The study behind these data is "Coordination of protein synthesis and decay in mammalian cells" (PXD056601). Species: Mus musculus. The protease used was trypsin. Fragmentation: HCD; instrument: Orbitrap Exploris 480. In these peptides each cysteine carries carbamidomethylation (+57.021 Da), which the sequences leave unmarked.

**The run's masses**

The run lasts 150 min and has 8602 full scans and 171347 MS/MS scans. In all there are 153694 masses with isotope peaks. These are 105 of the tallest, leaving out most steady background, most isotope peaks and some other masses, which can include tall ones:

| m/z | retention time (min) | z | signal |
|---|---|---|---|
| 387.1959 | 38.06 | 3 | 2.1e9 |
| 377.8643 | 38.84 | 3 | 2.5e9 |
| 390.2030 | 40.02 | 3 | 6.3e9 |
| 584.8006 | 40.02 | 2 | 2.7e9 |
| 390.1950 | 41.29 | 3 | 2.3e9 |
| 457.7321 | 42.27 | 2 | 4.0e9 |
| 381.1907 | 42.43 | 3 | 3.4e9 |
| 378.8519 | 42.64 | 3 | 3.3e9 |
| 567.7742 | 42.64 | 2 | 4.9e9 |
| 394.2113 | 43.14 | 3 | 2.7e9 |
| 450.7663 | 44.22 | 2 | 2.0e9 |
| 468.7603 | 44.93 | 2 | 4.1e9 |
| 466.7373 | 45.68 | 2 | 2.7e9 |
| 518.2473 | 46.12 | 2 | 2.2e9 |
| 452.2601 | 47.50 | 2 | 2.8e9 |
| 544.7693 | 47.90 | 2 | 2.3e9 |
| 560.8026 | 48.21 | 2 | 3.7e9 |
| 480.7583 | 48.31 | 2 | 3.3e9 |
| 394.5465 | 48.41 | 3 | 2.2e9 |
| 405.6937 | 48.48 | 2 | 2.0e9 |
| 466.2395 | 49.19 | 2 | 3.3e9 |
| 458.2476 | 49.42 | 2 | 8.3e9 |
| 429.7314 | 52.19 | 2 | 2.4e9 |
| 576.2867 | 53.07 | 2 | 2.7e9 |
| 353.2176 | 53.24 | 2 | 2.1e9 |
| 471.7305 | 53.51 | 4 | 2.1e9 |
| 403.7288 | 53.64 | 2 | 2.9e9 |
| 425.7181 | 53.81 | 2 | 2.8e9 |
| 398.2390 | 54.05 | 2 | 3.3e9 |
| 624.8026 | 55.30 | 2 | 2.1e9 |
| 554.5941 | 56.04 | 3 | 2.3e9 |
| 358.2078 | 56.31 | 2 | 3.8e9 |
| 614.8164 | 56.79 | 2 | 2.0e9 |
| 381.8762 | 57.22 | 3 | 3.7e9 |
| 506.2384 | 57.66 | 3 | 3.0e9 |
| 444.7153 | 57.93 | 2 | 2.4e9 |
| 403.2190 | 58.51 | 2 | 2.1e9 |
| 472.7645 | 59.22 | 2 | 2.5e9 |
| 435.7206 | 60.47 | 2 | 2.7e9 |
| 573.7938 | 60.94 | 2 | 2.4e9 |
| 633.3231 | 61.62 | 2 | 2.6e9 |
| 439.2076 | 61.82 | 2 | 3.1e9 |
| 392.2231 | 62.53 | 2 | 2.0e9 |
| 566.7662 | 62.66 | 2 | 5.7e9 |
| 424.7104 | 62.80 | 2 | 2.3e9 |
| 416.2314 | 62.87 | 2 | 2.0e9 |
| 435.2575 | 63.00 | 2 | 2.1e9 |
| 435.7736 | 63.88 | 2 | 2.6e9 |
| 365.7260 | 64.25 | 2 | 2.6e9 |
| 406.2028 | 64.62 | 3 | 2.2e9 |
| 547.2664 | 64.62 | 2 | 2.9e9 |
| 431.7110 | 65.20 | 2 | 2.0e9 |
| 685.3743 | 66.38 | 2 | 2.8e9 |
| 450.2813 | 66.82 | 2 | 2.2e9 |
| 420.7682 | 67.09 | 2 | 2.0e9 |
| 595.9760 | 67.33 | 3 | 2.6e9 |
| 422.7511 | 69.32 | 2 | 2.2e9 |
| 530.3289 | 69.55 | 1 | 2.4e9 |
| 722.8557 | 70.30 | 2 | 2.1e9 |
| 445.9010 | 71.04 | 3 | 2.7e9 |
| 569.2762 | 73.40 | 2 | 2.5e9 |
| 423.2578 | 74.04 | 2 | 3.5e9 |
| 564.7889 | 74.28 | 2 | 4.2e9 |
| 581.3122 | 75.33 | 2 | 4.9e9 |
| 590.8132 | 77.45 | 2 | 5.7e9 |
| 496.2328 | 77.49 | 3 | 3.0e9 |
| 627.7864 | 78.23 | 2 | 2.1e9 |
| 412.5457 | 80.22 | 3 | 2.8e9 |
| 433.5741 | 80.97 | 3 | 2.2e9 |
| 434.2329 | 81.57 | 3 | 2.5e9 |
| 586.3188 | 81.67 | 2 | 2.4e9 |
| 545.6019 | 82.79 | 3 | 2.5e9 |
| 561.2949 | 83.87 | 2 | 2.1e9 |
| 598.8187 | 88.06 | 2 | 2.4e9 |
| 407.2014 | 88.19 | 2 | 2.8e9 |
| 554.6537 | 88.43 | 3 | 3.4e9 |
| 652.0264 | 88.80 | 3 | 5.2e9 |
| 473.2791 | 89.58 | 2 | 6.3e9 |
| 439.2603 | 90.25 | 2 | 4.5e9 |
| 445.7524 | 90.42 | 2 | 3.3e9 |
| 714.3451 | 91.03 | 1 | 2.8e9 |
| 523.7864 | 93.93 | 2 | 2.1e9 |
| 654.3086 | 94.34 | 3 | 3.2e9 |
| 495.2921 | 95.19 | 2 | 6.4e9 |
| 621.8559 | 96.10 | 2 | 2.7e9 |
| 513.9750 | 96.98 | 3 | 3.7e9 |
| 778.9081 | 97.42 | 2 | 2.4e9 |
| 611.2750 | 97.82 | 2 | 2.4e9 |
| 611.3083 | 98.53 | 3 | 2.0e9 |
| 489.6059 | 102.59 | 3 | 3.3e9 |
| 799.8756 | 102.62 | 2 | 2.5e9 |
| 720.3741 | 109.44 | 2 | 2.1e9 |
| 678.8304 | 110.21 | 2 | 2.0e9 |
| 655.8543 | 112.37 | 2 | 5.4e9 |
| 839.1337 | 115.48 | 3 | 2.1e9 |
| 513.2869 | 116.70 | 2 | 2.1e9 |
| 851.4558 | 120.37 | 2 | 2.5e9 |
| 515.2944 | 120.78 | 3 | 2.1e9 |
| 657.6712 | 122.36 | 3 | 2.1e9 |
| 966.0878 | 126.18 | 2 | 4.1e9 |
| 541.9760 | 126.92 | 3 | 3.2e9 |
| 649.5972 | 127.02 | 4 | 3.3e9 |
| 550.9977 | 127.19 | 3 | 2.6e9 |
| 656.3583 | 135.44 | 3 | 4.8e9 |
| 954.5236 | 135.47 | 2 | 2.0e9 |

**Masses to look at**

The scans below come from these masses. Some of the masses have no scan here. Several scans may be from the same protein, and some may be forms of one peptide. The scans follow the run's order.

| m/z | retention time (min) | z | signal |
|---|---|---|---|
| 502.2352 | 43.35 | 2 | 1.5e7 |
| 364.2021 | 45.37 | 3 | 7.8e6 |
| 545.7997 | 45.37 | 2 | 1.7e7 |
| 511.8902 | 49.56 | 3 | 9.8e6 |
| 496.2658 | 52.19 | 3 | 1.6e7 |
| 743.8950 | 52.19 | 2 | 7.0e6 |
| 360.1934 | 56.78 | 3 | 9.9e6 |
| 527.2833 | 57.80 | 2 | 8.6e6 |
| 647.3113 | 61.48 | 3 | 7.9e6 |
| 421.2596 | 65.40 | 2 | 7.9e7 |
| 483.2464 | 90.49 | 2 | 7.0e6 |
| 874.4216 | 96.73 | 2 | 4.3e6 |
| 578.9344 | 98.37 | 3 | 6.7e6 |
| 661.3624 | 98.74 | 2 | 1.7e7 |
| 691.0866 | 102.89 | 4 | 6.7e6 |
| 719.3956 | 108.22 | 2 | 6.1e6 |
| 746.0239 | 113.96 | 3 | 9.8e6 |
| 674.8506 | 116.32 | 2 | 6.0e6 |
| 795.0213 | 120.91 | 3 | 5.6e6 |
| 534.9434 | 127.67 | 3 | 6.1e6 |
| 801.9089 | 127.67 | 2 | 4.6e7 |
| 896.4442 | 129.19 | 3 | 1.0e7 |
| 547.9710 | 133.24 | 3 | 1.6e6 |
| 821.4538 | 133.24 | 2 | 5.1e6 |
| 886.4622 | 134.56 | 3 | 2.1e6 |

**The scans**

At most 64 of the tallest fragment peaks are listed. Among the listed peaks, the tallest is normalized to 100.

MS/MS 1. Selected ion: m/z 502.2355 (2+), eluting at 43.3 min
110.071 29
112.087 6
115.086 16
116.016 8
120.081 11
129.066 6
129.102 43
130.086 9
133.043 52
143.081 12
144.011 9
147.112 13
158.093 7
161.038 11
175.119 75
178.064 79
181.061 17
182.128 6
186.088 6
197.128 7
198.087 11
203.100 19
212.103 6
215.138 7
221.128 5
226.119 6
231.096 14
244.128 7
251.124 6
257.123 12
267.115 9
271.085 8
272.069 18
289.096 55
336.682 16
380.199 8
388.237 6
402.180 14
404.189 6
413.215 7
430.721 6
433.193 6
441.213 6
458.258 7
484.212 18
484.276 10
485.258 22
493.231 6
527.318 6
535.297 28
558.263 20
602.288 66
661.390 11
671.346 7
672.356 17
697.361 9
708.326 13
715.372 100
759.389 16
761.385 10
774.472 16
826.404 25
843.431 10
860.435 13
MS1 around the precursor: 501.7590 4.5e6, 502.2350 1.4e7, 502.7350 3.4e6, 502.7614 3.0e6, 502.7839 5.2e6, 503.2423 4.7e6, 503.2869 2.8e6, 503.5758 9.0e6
Best hit: CQLTPNDR
Confidence: almost certain
Other candidates: none
From: Integrin-linked kinase-associated serine/threonine phosphatase 2C (Ilkap, Q8R0F6)
What each peak is: imm(R-NH3) = 112.09, a_1 = 133.04, y_1-NH3 = 158.09, y_1 = 175.12, internal-LT-H2O = 197.13, internal-PN = 212.10, internal-LT = 215.14, y_4++ = 251.12, b_2-H2O = 271.09, b_2-NH3 = 272.07, b_2 = 289.10, b_3 = 402.18, y_3 = 404.19, y_7-H2O++ = 413.22, y_4-NH3 = 484.21, p-H2O++ = 493.23, y_5 = 602.29, y_6-H2O = 697.36, y_6 = 715.37, y_7-NH3 = 826.40, y_7 = 843.43
Likely co-fragmented peptide: AATSHFNVR, charge 2, m/z 501.76; its peaks: b_2 = 143.08, b_3 = 244.13, y_4 = 535.30, y_5 = 672.36, y_6 = 759.39, y_7 = 860.44

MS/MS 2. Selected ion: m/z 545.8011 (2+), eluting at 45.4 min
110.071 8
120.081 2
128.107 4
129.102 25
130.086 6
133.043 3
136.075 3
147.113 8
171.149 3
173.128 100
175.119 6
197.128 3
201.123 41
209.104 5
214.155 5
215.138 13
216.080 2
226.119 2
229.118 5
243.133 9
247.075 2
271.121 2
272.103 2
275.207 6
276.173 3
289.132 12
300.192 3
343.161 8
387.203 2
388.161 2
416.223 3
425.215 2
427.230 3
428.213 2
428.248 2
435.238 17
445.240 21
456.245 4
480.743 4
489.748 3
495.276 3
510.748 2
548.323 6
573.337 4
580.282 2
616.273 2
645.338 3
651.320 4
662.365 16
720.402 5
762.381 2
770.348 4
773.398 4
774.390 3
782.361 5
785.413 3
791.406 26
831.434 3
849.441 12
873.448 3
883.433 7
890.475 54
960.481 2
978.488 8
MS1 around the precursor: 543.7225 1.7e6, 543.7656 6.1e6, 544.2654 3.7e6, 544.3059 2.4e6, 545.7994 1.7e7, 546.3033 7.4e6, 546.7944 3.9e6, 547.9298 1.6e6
Best hit: TVVENICKK
Confidence: almost certain
Other candidates: none
From: Nuclear pore complex protein Nup107 (Nup107, Q8BH74)
What each peak is: y_1-H2O = 129.10, y_1-NH3 = 130.09, imm(C(cam)) = 133.04, y_1 = 147.11, a_2 = 173.13, b_2 = 201.12, internal-VE = 229.12, y_2 = 275.21, internal-CK = 289.13, b_3 = 300.19, internal-VEN = 343.16, y_6-H2O++ = 387.20, y_3 = 435.24, internal-VENI = 456.25, y_8++ = 495.28, y_4 = 548.32, y_5-NH3 = 645.34, y_5 = 662.37, y_6-H2O = 773.40, y_6 = 791.41, y_7-NH3 = 873.45, y_7 = 890.48
Likely co-fragmented peptide: IEEFKPSNK, charge 2, m/z 546.29; its peaks: b_2 = 243.13, y_4 = 445.24, y_5 = 573.34, y_6 = 720.40, y_7 = 849.44, y_8 = 978.49

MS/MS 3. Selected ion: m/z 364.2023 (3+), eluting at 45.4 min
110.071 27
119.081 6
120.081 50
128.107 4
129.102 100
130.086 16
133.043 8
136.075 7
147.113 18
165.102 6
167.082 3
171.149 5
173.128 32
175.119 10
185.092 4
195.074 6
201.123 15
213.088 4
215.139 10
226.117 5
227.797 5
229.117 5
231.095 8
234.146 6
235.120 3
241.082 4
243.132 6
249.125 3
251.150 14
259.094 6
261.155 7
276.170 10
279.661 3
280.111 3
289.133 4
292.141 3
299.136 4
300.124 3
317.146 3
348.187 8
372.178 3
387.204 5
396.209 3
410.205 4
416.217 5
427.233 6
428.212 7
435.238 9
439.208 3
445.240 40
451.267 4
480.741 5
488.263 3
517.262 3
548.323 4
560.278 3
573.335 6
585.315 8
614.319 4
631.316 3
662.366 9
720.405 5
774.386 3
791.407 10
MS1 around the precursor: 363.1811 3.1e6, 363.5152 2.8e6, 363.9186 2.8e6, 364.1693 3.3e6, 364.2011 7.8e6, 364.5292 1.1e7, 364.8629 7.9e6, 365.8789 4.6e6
Same neutral mass as scan 2, in a different charge state and at about the same time. Recurring here: that scan's b_2, y_1, y_3, y_4, y_5 and y_6.
Best hit: TVVENICKK
Confidence: almost certain
Other candidates: none
From: Nuclear pore complex protein Nup107 (Nup107, Q8BH74)
What each peak is: y_1-H2O = 129.10, y_1-NH3 = 130.09, imm(C(cam)) = 133.04, y_1 = 147.11, a_2 = 173.13, b_2 = 201.12, y_6-H2O++ = 387.20, y_6++ = 396.21, y_3 = 435.24, y_4 = 548.32, y_5 = 662.37, y_6-NH3 = 774.39, y_6 = 791.41

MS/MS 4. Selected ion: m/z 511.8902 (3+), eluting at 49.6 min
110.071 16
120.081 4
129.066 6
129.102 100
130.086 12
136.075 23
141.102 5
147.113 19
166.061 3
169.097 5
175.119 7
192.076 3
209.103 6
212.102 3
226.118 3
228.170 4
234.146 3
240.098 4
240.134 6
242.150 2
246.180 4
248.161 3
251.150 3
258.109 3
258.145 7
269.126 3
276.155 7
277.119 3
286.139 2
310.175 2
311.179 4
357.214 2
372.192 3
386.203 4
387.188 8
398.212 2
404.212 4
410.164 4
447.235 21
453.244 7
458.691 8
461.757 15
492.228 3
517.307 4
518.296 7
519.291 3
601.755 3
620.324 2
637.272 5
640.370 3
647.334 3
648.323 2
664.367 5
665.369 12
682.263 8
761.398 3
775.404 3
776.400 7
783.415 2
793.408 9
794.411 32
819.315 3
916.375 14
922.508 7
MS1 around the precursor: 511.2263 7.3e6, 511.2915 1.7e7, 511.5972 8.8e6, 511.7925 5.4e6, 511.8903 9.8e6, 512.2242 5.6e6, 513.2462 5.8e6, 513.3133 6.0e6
Best hit: YPAGASAPHCEMSR
Confidence: highly likely
Other candidates: none
From: Tapasin (Tapbp, Q9R233)
What each peak is: imm(H) = 110.07, imm(Y) = 136.08, y_1 = 175.12, y_6++ = 410.16, y_7++ = 458.69, y_11++ = 601.76, y_12++ = 637.27, y_5 = 682.26, y_6 = 819.32, y_7 = 916.38
Likely co-fragmented peptide: VKEFLQEK, charge 2, m/z 510.79; its peaks: y_1 = 147.11, b_2 = 228.17, y_2 = 276.16, b_3 = 357.21, y_3 = 404.21, y_5 = 664.37, y_6 = 793.41

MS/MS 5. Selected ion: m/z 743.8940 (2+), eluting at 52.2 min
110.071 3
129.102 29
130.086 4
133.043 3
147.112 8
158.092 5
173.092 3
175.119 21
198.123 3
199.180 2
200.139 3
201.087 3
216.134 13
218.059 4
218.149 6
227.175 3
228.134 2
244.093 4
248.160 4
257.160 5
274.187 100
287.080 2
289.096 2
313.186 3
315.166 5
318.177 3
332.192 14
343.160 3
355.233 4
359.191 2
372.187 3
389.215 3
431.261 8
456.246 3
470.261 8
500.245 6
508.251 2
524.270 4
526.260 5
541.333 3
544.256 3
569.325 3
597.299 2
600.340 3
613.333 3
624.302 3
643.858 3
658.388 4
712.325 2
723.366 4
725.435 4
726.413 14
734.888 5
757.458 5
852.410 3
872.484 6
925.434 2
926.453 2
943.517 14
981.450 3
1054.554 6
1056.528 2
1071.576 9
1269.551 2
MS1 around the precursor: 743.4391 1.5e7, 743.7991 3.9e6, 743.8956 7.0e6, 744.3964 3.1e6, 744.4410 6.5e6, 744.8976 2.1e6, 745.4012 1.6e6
Best hit: EASKQADVNLVNAK
Confidence: almost certain
Other candidates: none
From: D-3-phosphoglycerate dehydrogenase (Phgdh, Q61753)
What each peak is: y_1-H2O = 129.10, y_1-NH3 = 130.09, y_1 = 147.11, a_2 = 173.09, y_2-H2O = 200.14, b_2 = 201.09, y_2 = 218.15, y_3-NH3 = 315.17, y_3 = 332.19, y_4 = 431.26, b_5-H2O = 526.26, b_6-H2O = 597.30, y_11++ = 600.34, y_12++ = 643.86, y_6 = 658.39, b_7-H2O = 712.33, p-H2O++ = 734.89, y_7 = 757.46, y_8 = 872.48, b_9-H2O = 925.43, y_9 = 943.52, y_10-NH3 = 1054.55, b_10 = 1056.53, y_10 = 1071.58

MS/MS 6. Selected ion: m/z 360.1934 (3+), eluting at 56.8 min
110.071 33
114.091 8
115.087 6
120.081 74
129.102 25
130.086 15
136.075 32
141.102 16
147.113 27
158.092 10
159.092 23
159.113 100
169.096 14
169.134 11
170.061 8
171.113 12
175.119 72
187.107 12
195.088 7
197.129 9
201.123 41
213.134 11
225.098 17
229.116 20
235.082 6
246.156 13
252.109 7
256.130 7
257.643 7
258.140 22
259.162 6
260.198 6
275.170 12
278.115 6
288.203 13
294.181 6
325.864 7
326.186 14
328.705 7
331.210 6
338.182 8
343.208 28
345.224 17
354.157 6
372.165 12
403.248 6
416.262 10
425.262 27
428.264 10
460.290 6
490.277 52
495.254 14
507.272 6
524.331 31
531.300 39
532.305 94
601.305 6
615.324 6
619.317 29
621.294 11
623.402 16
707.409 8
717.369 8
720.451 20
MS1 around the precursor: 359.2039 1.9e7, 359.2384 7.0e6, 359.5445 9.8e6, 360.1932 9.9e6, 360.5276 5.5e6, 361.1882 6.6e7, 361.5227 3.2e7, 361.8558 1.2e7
Best hit: FSHLVGYGAK
Confidence: highly likely
Other candidates: none
From: Mitochondrial intermediate peptidase (Mipep, A6H611)
What each peak is: imm(H) = 110.07, imm(F) = 120.08, y_1-H2O = 129.10, y_1-NH3 = 130.09, imm(Y) = 136.08, y_1 = 147.11, y_2-NH3 = 201.12, y_3 = 275.17, internal-GYG = 278.12, internal-SHL = 338.18, b_3-H2O = 354.16, b_3 = 372.17, y_5 = 495.25, y_7 = 707.41

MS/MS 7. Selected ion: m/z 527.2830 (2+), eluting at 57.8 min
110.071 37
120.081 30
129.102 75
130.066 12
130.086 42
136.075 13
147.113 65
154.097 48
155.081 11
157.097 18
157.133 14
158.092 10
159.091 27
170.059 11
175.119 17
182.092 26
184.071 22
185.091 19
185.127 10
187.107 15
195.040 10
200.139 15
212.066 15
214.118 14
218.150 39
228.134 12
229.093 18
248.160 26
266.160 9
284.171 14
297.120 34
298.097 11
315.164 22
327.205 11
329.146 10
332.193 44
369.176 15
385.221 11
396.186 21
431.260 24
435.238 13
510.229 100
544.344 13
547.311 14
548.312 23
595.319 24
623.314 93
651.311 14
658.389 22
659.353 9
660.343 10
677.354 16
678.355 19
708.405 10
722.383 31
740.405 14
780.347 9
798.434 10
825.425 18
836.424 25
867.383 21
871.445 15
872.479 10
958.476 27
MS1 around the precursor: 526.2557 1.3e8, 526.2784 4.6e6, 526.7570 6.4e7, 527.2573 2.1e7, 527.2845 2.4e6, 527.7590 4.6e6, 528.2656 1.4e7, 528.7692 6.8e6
Best hit: QAD[Dehydrated]VNLVNAK
Confidence: about even
Other candidates: none
From: D-3-phosphoglycerate dehydrogenase (Phgdh, Q61753), if the peptide is right
What each peak is: y_1-H2O = 129.10, y_1-NH3 = 130.09, y_1 = 147.11, b_2-H2O = 182.09, y_2-H2O = 200.14, internal-VN = 214.12, y_2 = 218.15, internal-NL = 228.13, b_3 = 297.12, y_3-NH3 = 315.16, y_3 = 332.19, b_4 = 396.19, y_4 = 431.26, b_5 = 510.23, y_5 = 544.34, a_6 = 595.32, b_6 = 623.31, y_6 = 658.39, b_7 = 722.38, b_8 = 836.42

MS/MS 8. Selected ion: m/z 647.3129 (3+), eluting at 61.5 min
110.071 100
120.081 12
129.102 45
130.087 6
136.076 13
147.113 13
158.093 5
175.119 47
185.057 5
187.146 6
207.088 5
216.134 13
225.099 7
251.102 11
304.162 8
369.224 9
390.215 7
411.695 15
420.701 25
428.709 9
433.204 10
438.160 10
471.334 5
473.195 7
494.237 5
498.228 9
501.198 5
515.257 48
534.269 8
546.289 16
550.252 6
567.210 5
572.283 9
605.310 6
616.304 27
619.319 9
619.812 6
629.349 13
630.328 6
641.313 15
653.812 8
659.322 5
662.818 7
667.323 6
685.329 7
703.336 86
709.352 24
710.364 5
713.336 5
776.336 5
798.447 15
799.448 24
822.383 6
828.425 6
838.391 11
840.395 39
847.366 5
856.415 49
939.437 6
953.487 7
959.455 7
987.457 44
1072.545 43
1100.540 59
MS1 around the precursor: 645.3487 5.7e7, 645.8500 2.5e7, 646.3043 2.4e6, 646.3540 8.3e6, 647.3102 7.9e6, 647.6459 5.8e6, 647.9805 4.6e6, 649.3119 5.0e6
Best hit: VADRSPTEMLHSTPAGDR
Confidence: highly likely
Other candidates: none
From: Transmembrane protein 41B (Tmem41b, Q8K1A5)
What each peak is: imm(H) = 110.07, y_1-NH3 = 158.09, y_1 = 175.12, internal-HS-H2O = 207.09, internal-HS = 225.10, y_8-H2O++ = 411.70, y_8++ = 420.70, b_8++ = 428.71, b_9++ = 494.24, y_5-NH3 = 498.23, y_5 = 515.26, y_6 = 616.30, p-H2O+++ = 641.31, b_12-H2O++ = 653.81, b_12++ = 662.82, y_7-H2O = 685.33, y_7 = 703.34, b_13++ = 713.34, y_8-H2O = 822.38, a_8 = 828.43, y_8 = 840.40, b_8 = 856.42, y_9 = 953.49, a_9 = 959.46, b_9 = 987.46, a_10 = 1072.55, b_10 = 1100.54

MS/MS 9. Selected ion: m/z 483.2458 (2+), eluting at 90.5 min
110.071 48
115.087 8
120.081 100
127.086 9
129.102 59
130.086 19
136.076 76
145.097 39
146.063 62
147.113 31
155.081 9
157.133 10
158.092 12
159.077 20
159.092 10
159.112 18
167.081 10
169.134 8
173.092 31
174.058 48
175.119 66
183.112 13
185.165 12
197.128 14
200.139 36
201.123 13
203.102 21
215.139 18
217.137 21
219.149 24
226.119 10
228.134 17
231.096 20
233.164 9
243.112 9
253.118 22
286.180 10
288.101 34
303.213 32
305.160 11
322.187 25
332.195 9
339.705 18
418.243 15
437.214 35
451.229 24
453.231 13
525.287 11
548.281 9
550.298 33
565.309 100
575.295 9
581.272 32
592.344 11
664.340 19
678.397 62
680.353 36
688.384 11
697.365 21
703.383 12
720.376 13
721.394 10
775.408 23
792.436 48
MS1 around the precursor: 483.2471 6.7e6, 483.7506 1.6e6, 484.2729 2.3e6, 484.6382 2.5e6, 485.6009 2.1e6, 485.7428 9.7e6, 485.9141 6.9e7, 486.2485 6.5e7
Best hit: [Acetyl]-MNIFDRK
Confidence: almost certain
Other candidates: none
From: Bax inhibitor 1 (Tmbim6, Q9D2C7)
What each peak is: imm(F) = 120.08, y_1-H2O = 129.10, y_1-NH3 = 130.09, a_1 = 146.06, y_1 = 147.11, b_1 = 174.06, b_2 = 288.10, y_2 = 303.21, y_3 = 418.24, y_4-NH3 = 548.28, y_4 = 565.31, y_5 = 678.40, y_6-NH3 = 775.41, y_6 = 792.44

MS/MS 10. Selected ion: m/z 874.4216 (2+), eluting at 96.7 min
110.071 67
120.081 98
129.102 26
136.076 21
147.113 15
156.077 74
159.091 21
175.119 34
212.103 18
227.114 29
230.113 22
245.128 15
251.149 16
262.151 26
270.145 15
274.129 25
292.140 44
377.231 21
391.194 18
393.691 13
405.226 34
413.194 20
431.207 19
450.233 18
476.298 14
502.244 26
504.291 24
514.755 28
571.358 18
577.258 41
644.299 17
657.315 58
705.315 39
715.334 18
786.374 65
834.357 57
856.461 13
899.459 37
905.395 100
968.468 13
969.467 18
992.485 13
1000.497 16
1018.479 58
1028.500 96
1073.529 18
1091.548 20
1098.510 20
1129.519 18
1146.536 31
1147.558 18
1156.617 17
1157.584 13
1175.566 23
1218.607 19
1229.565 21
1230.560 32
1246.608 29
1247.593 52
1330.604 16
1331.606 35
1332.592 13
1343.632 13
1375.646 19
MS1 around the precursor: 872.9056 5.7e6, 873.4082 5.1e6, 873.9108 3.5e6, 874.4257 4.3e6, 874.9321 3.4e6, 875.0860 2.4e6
Best hit: GPHLVQSDGTVPFWAH
Confidence: highly likely
Other candidates: none
From: Protein ERGIC-53 (Lman1, Q9D0F3)
What each peak is: imm(H) = 110.07, imm(F) = 120.08, y_1 = 156.08, imm(W) = 159.09, y_2 = 227.11, b_3-H2O = 274.13, b_3 = 292.14, a_4 = 377.23, b_4 = 405.23, y_3 = 413.19, internal-PFW = 431.21, a_5 = 476.30, internal-PFWA = 502.24, b_5 = 504.29, y_5 = 657.32, b_10 = 992.49, b_11-H2O = 1073.53, b_11 = 1091.55, y_10-H2O = 1098.51, y_12 = 1343.63

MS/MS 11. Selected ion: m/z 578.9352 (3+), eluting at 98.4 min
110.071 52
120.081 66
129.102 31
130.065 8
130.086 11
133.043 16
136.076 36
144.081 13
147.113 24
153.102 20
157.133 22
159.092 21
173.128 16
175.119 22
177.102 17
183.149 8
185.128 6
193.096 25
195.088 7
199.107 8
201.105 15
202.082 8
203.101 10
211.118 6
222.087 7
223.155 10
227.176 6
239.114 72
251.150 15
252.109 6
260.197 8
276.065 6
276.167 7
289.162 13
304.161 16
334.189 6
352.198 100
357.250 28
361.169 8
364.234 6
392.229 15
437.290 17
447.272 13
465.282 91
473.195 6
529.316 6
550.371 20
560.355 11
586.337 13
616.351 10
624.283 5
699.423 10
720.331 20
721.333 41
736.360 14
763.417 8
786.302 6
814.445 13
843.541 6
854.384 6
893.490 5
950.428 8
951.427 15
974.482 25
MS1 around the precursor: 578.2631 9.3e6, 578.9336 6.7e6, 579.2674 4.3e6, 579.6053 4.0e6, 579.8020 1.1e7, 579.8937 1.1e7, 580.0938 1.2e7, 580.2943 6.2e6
Best hit: GYNHPCGWFCVPLK
Confidence: highly likely
Other candidates: none
From: StAR-related lipid transfer protein 4 (Stard4, Q99JV5)
What each peak is: imm(H) = 110.07, imm(F) = 120.08, y_1-H2O = 129.10, y_1-NH3 = 130.09, imm(C(cam)) = 133.04, imm(Y) = 136.08, y_1 = 147.11, imm(W) = 159.09, a_2 = 193.10, y_2 = 260.20, y_3 = 357.25, y_5 = 616.35, y_6 = 763.42, b_7 = 786.30
Likely co-fragmented peptide: ALCDLGPWVK, charge 2, m/z 579.80; its peaks: b_2 = 185.13, y_4 = 529.32, y_5 = 586.34, y_6 = 699.42, y_7 = 814.45, y_8 = 974.48

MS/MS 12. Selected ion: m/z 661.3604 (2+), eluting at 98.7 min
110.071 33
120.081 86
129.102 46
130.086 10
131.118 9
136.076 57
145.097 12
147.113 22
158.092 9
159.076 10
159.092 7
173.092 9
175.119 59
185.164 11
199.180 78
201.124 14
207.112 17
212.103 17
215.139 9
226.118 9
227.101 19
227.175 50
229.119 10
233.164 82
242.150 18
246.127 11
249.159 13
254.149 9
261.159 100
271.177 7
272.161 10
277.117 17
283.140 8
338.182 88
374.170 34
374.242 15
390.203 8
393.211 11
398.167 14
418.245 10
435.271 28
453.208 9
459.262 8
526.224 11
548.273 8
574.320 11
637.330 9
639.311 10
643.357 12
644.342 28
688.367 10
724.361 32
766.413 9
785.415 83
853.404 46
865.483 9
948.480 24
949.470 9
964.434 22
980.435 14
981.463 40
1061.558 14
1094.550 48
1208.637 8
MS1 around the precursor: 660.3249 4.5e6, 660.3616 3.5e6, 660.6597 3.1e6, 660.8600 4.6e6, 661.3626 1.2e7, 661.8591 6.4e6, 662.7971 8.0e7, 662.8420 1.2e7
Best hit: IFLYPNADQLK
Confidence: almost certain
Other candidates: none
From: Mitochondrial intermediate peptidase (Mipep, A6H611)
What each peak is: imm(F) = 120.08, y_1-H2O = 129.10, y_1-NH3 = 130.09, imm(Y) = 136.08, y_1 = 147.11, a_2 = 233.16, b_2 = 261.16, internal-PNA = 283.14, b_3 = 374.24, y_7++ = 393.21, internal-PNAD = 398.17, internal-PNADQ = 526.22, y_5 = 574.32, internal-PNADQL = 639.31, y_6 = 688.37, y_7 = 785.42, y_8 = 948.48, y_9 = 1061.56, y_10 = 1208.64

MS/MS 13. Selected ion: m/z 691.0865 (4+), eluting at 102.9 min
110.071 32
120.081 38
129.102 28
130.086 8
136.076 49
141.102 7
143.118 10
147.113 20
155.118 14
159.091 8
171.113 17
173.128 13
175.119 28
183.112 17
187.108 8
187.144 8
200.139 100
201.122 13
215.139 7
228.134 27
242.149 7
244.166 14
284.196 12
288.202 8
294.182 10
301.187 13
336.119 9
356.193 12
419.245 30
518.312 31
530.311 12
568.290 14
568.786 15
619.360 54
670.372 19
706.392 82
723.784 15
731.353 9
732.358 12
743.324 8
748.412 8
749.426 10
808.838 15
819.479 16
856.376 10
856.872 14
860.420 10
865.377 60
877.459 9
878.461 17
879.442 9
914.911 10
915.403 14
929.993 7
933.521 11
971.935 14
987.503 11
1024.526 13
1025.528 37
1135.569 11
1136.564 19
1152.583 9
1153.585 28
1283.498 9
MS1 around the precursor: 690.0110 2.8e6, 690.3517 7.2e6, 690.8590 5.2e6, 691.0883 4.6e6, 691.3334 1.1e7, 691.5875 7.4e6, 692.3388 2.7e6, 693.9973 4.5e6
Best hit: LGLYTNTEHHSMTEDVNLSTVMLR
Confidence: highly likely
Other candidates: none
From: Nuclear pore complex protein Nup107 (Nup107, Q8BH74)
What each peak is: imm(H) = 110.07, imm(Y) = 136.08, a_2 = 143.12, b_2 = 171.11, internal-LS-CO = 173.13, y_1 = 175.12, internal-LS-H2O = 183.11, internal-NL-CO = 200.14, internal-LS = 201.12, internal-NL = 228.13, b_3 = 284.20, y_2 = 288.20, y_3 = 419.25, y_4 = 518.31, y_5 = 619.36, y_6 = 706.39, y_7 = 819.48, b_15-H2O++ = 856.38, b_15-NH3++ = 856.87, b_15++ = 865.38, b_16++ = 914.91, y_8 = 933.52, b_17++ = 971.94

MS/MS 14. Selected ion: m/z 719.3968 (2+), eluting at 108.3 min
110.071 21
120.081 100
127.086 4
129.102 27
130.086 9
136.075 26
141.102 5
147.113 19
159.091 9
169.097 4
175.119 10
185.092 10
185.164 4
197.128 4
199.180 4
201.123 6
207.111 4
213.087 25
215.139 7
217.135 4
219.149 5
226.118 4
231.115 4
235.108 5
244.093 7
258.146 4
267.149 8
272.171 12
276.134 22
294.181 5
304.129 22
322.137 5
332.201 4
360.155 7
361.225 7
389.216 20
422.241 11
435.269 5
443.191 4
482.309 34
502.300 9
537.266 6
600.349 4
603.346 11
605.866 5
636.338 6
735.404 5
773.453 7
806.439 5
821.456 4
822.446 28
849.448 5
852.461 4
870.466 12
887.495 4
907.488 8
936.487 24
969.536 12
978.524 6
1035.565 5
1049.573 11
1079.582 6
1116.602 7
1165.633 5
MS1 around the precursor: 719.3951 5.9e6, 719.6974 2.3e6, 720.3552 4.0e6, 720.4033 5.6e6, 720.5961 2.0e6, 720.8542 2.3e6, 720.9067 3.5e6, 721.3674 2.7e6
Best hit: AGFLINPQDPIPR
Confidence: almost certain
Other candidates: none
From: Nesprin-3 (Syne3, Q4FZC9)
What each peak is: imm(F) = 120.08, y_1 = 175.12, y_2 = 272.17, b_3 = 276.13, a_4 = 361.23, b_4 = 389.22, y_4 = 482.31, b_5 = 502.30, y_7 = 822.45, y_8 = 936.49, y_9 = 1049.57

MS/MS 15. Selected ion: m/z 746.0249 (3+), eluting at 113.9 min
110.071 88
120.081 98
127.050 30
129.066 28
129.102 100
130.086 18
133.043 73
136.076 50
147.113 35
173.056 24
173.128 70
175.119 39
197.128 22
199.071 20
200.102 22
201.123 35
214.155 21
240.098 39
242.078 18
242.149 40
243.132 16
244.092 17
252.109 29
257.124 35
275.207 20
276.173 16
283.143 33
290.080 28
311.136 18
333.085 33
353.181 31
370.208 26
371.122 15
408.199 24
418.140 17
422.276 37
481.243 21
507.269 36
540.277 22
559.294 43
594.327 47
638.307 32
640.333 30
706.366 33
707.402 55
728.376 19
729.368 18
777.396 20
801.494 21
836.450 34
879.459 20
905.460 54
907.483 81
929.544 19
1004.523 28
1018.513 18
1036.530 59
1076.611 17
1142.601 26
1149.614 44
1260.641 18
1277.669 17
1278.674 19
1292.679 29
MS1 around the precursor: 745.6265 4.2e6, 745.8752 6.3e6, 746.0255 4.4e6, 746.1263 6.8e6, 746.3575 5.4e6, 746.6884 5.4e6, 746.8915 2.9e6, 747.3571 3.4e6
Best hit: GDCEQQIQQLEAELGDFKK
Confidence: almost certain
Other candidates: none
From: Nesprin-3 (Syne3, Q4FZC9)
What each peak is: imm(F) = 120.08, y_1-H2O = 129.10, y_1-NH3 = 130.09, imm(C(cam)) = 133.04, y_1 = 147.11, b_2 = 173.06, y_2 = 275.21, b_3 = 333.09, internal-QQI = 370.21, internal-CEQ = 418.14, y_3 = 422.28, y_5 = 594.33, y_6 = 707.40, y_7 = 836.45, y_15-NH3++ = 879.46, y_8 = 907.48, y_9-H2O = 1018.51, y_9 = 1036.53, y_10 = 1149.61, y_11-NH3 = 1260.64, y_11 = 1277.67, y_11 isotope = 1278.67

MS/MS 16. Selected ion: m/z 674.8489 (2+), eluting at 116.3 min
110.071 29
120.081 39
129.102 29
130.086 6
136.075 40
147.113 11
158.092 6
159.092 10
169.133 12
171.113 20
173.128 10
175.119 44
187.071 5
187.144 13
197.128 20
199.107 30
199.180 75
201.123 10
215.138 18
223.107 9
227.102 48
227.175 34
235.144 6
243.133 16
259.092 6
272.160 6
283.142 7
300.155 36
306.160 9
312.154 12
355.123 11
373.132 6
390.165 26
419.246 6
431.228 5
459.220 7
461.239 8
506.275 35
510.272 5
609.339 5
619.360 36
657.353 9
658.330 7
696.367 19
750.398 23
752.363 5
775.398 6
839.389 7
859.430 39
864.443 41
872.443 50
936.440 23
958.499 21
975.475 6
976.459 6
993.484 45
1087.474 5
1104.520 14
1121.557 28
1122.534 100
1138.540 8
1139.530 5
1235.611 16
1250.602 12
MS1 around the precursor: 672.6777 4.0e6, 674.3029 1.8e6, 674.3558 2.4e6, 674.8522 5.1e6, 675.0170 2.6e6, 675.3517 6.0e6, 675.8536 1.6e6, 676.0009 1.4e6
Best hit: LLEENMLSLMR
Confidence: almost certain
Other candidates: none
From: Nesprin-3 (Syne3, Q4FZC9)
What each peak is: y_1-NH3 = 158.09, y_1 = 175.12, a_2 = 199.18, b_2 = 227.18, y_2 = 306.16, internal-EEN-H2O = 355.12, internal-EEN = 373.13, y_3 = 419.25, y_4 = 506.28, y_5 = 619.36, y_6 = 750.40, y_7 = 864.44, y_8-H2O = 975.48, y_8-NH3 = 976.46, y_8 = 993.48, y_9-H2O = 1104.52, y_9 = 1122.53, y_10 = 1235.61

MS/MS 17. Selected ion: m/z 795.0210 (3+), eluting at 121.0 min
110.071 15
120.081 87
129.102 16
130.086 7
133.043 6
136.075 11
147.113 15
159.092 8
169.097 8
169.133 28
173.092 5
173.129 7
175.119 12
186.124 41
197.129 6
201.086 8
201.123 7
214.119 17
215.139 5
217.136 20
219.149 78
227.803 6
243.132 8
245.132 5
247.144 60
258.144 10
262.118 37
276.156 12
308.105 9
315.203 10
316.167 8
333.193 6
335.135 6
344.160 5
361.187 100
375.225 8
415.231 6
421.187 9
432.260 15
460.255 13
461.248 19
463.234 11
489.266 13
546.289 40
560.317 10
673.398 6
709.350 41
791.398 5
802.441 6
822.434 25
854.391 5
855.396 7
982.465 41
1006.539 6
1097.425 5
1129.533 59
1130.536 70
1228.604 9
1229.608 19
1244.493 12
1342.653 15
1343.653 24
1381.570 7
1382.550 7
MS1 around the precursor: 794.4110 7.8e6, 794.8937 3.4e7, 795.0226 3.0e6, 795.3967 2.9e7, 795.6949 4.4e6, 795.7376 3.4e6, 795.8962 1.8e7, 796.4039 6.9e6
Best hit: LMTSLDVLEHFEENCCVMR
Confidence: highly likely
Other candidates: none
From: StAR-related lipid transfer protein 4 (Stard4, Q99JV5)
What each peak is: imm(H) = 110.07, imm(F) = 120.08, imm(C(cam)) = 133.04, y_1 = 175.12, a_2 = 217.14, b_2 = 245.13, b_5 = 546.29, y_8 = 1097.43, y_9 = 1244.49, y_10 = 1381.57
Likely co-fragmented peptide: VFNVFCLYGNVEK, charge 2, m/z 794.89; its peaks: y_1 = 147.11, b_2 = 247.14, y_2 = 276.16, b_3 = 361.19, y_3 = 375.23, b_4 = 460.26, y_4 = 489.27, y_6 = 709.35, y_7 = 822.43, y_8 = 982.47, y_9 = 1129.53, y_10 = 1228.60, y_11 = 1342.65

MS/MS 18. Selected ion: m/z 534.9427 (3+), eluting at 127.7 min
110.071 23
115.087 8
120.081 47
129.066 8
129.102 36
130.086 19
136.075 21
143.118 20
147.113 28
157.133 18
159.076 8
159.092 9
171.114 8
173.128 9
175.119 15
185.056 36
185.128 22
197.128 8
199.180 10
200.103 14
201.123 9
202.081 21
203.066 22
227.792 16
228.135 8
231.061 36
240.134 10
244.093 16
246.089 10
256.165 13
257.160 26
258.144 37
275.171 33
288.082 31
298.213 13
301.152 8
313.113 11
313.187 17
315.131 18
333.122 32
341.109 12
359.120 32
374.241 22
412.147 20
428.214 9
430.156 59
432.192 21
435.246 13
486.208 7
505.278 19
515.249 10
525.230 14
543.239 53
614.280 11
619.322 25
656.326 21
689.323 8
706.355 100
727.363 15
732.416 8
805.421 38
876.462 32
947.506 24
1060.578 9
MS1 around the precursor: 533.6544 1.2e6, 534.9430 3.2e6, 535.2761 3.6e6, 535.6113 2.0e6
Best hit: GAAAALQGRTGRSCAR
Confidence: highly likely
Other candidates: none
From: Mitochondrial intermediate peptidase (Mipep, A6H611)
What each peak is: b_2 = 129.07, y_1 = 175.12, b_3 = 200.10, y_6-NH3 = 689.32, y_6 = 706.36

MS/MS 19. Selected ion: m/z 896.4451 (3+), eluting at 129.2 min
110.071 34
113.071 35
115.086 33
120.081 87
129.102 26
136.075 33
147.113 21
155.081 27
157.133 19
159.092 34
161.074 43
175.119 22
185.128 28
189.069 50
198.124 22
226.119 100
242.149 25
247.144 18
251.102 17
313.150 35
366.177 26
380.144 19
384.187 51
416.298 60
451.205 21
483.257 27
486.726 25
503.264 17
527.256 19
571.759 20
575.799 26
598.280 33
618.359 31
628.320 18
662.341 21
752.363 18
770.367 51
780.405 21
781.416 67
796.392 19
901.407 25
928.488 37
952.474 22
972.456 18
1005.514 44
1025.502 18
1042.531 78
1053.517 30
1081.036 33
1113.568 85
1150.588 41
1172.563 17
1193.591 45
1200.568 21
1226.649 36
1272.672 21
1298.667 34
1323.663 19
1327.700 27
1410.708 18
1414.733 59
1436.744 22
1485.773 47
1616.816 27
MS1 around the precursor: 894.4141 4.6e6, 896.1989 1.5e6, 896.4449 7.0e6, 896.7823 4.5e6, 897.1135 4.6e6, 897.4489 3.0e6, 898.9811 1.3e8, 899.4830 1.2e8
Best hit: GMIPQSAVDTAMASTLANFYSDLRK
Confidence: almost certain
Other candidates: none
From: StAR-related lipid transfer protein 4 (Stard4, Q99JV5)
What each peak is: imm(F) = 120.08, y_1-H2O = 129.10, imm(Y) = 136.08, y_1 = 147.11, internal-LA-CO = 157.13, a_2 = 161.07, internal-LA = 185.13, b_2 = 189.07, internal-PQ-CO = 198.12, internal-PQ = 226.12, internal-YS = 251.10, internal-PQS = 313.15, internal-PQSA = 384.19, y_3 = 416.30, internal-PQSAV = 483.26, internal-PQSAVD = 598.28, y_5 = 618.36, y_6 = 781.42, y_7 = 928.49, y_17++ = 952.47, y_8-NH3 = 1025.50, y_8 = 1042.53, b_11-H2O = 1053.52, y_20++ = 1081.04, y_9 = 1113.57, y_22++ = 1193.59, y_10 = 1226.65, y_11 = 1327.70, y_12 = 1414.73, y_13 = 1485.77, y_14 = 1616.82

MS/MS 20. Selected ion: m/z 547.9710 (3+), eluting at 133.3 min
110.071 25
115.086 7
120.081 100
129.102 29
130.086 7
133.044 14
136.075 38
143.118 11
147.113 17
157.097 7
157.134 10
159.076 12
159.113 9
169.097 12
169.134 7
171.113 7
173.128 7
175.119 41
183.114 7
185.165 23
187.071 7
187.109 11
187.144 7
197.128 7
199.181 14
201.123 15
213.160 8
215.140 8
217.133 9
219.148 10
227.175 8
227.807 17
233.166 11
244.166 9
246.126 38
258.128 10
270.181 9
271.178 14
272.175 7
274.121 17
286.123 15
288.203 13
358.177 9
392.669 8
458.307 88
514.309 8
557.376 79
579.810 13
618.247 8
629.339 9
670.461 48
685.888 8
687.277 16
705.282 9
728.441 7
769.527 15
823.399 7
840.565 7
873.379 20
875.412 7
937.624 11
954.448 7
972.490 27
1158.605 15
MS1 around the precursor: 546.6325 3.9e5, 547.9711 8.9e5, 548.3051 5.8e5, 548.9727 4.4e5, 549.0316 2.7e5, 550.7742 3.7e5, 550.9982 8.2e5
Best hit: N[Deamidated]AGTCLSPAVIVGLLR
Confidence: almost certain
Other candidates: none
From: D-3-phosphoglycerate dehydrogenase (Phgdh, Q61753)
What each peak is: imm(C(cam)) = 133.04, a_2 = 159.08, y_1 = 175.12, b_2 = 187.07, internal-IVG = 270.18, y_2-NH3 = 271.18, y_2 = 288.20, y_4 = 458.31, y_5 = 557.38, b_6 = 618.25, y_6 = 670.46, b_7-H2O = 687.28, b_7 = 705.28, y_7 = 769.53, y_8 = 840.57, b_9 = 873.38, y_9 = 937.62

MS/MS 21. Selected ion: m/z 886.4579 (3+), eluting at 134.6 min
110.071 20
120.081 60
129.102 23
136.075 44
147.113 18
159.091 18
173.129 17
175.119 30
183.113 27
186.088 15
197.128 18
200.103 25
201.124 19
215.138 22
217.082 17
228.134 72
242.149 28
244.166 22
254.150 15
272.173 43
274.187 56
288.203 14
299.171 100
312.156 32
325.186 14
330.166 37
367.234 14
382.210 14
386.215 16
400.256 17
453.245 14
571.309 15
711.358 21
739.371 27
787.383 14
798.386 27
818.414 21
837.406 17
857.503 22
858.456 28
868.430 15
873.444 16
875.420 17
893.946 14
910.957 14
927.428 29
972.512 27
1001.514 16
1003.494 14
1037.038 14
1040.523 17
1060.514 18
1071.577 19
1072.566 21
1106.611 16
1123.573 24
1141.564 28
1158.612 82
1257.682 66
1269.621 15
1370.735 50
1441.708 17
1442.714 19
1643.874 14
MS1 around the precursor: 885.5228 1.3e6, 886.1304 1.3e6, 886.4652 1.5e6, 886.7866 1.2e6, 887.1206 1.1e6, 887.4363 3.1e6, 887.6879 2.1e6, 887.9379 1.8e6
Best hit: LSELQLWITMATQTLESHQGDVR via the M+1 peak
Confidence: almost certain
Other candidates: none
From: Nesprin-3 (Syne3, Q4FZC9)
What each peak is: imm(H) = 110.07, imm(W) = 159.09, a_2 = 173.13, y_1 = 175.12, b_2-H2O = 183.11, b_2 = 201.12, y_2 = 274.19, b_3-H2O = 312.16, b_3 = 330.17, b_5 = 571.31, y_6 = 711.36, y_7 = 798.39, y_15++ = 837.41, y_16++ = 893.95, y_8 = 927.43, y_9 = 1040.52, y_10 = 1141.56, y_11 = 1269.62, y_13 = 1441.71, y_13 isotope = 1442.71

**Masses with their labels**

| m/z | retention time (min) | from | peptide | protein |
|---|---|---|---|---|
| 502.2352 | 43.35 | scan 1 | CQLTPNDR | Ilkap |
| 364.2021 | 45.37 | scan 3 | TVVENICKK | Nup107 |
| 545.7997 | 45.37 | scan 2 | TVVENICKK | Nup107 |
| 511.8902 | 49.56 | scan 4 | YPAGASAPHCEMSR | Tapbp |
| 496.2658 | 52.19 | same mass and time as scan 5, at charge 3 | EASKQADVNLVNAK | Phgdh |
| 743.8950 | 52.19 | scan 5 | EASKQADVNLVNAK | Phgdh |
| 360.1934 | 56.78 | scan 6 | FSHLVGYGAK | Mipep |
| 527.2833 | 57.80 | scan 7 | QAD[Dehydrated]VNLVNAK (only a guess) | Phgdh, if the peptide is right |
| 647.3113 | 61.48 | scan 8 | VADRSPTEMLHSTPAGDR | Tmem41b |
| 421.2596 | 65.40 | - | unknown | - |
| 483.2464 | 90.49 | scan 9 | [Acetyl]-MNIFDRK | Tmbim6 |
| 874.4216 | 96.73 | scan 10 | GPHLVQSDGTVPFWAH | Lman1 |
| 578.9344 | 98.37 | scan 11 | GYNHPCGWFCVPLK | Stard4 |
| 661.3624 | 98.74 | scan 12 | IFLYPNADQLK | Mipep |
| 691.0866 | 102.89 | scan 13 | LGLYTNTEHHSMTEDVNLSTVMLR | Nup107 |
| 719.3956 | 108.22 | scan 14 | AGFLINPQDPIPR | Syne3 |
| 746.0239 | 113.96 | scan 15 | GDCEQQIQQLEAELGDFKK | Syne3 |
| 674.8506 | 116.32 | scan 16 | LLEENMLSLMR | Syne3 |
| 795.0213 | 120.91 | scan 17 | LMTSLDVLEHFEENCCVMR | Stard4 |
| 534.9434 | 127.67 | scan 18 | GAAAALQGRTGRSCAR | Mipep |
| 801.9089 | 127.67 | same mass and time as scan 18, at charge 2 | GAAAALQGRTGRSCAR | Mipep |
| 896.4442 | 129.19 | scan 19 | GMIPQSAVDTAMASTLANFYSDLRK | Stard4 |
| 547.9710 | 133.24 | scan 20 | N[Deamidated]AGTCLSPAVIVGLLR | Phgdh |
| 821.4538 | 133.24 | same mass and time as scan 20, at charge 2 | N[Deamidated]AGTCLSPAVIVGLLR | Phgdh |
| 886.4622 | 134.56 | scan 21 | LSELQLWITMATQTLESHQGDVR via the M+1 peak | Syne3 |

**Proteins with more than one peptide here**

- Scans 2, 3 and 13: 2 peptides of Nuclear pore complex protein Nup107 (Nup107, Q8BH74). These scans cover residues 120-143 and 639-647 of its 926 residues.
- Scans 5 and 20: 2 peptides of D-3-phosphoglycerate dehydrogenase (Phgdh, Q61753). These scans cover residues 365-394 of its 533 residues. Scan 7 may belong here too.
- Scans 6, 12 and 18: 3 peptides of Mitochondrial intermediate peptidase (Mipep, A6H611). These scans cover residues 17-32, 268-278 and 620-629 of its 711 residues.
- Scans 11, 17 and 19: 3 peptides of StAR-related lipid transfer protein 4 (Stard4, Q99JV5). These scans cover residues 98-116, 164-177 and 195-219 of its 224 residues.
- Scans 14, 15, 16 and 21: 4 peptides of Nesprin-3 (Syne3, Q4FZC9). These scans cover residues 331-349, 656-678, 741-751 and 775-787 of its 975 residues.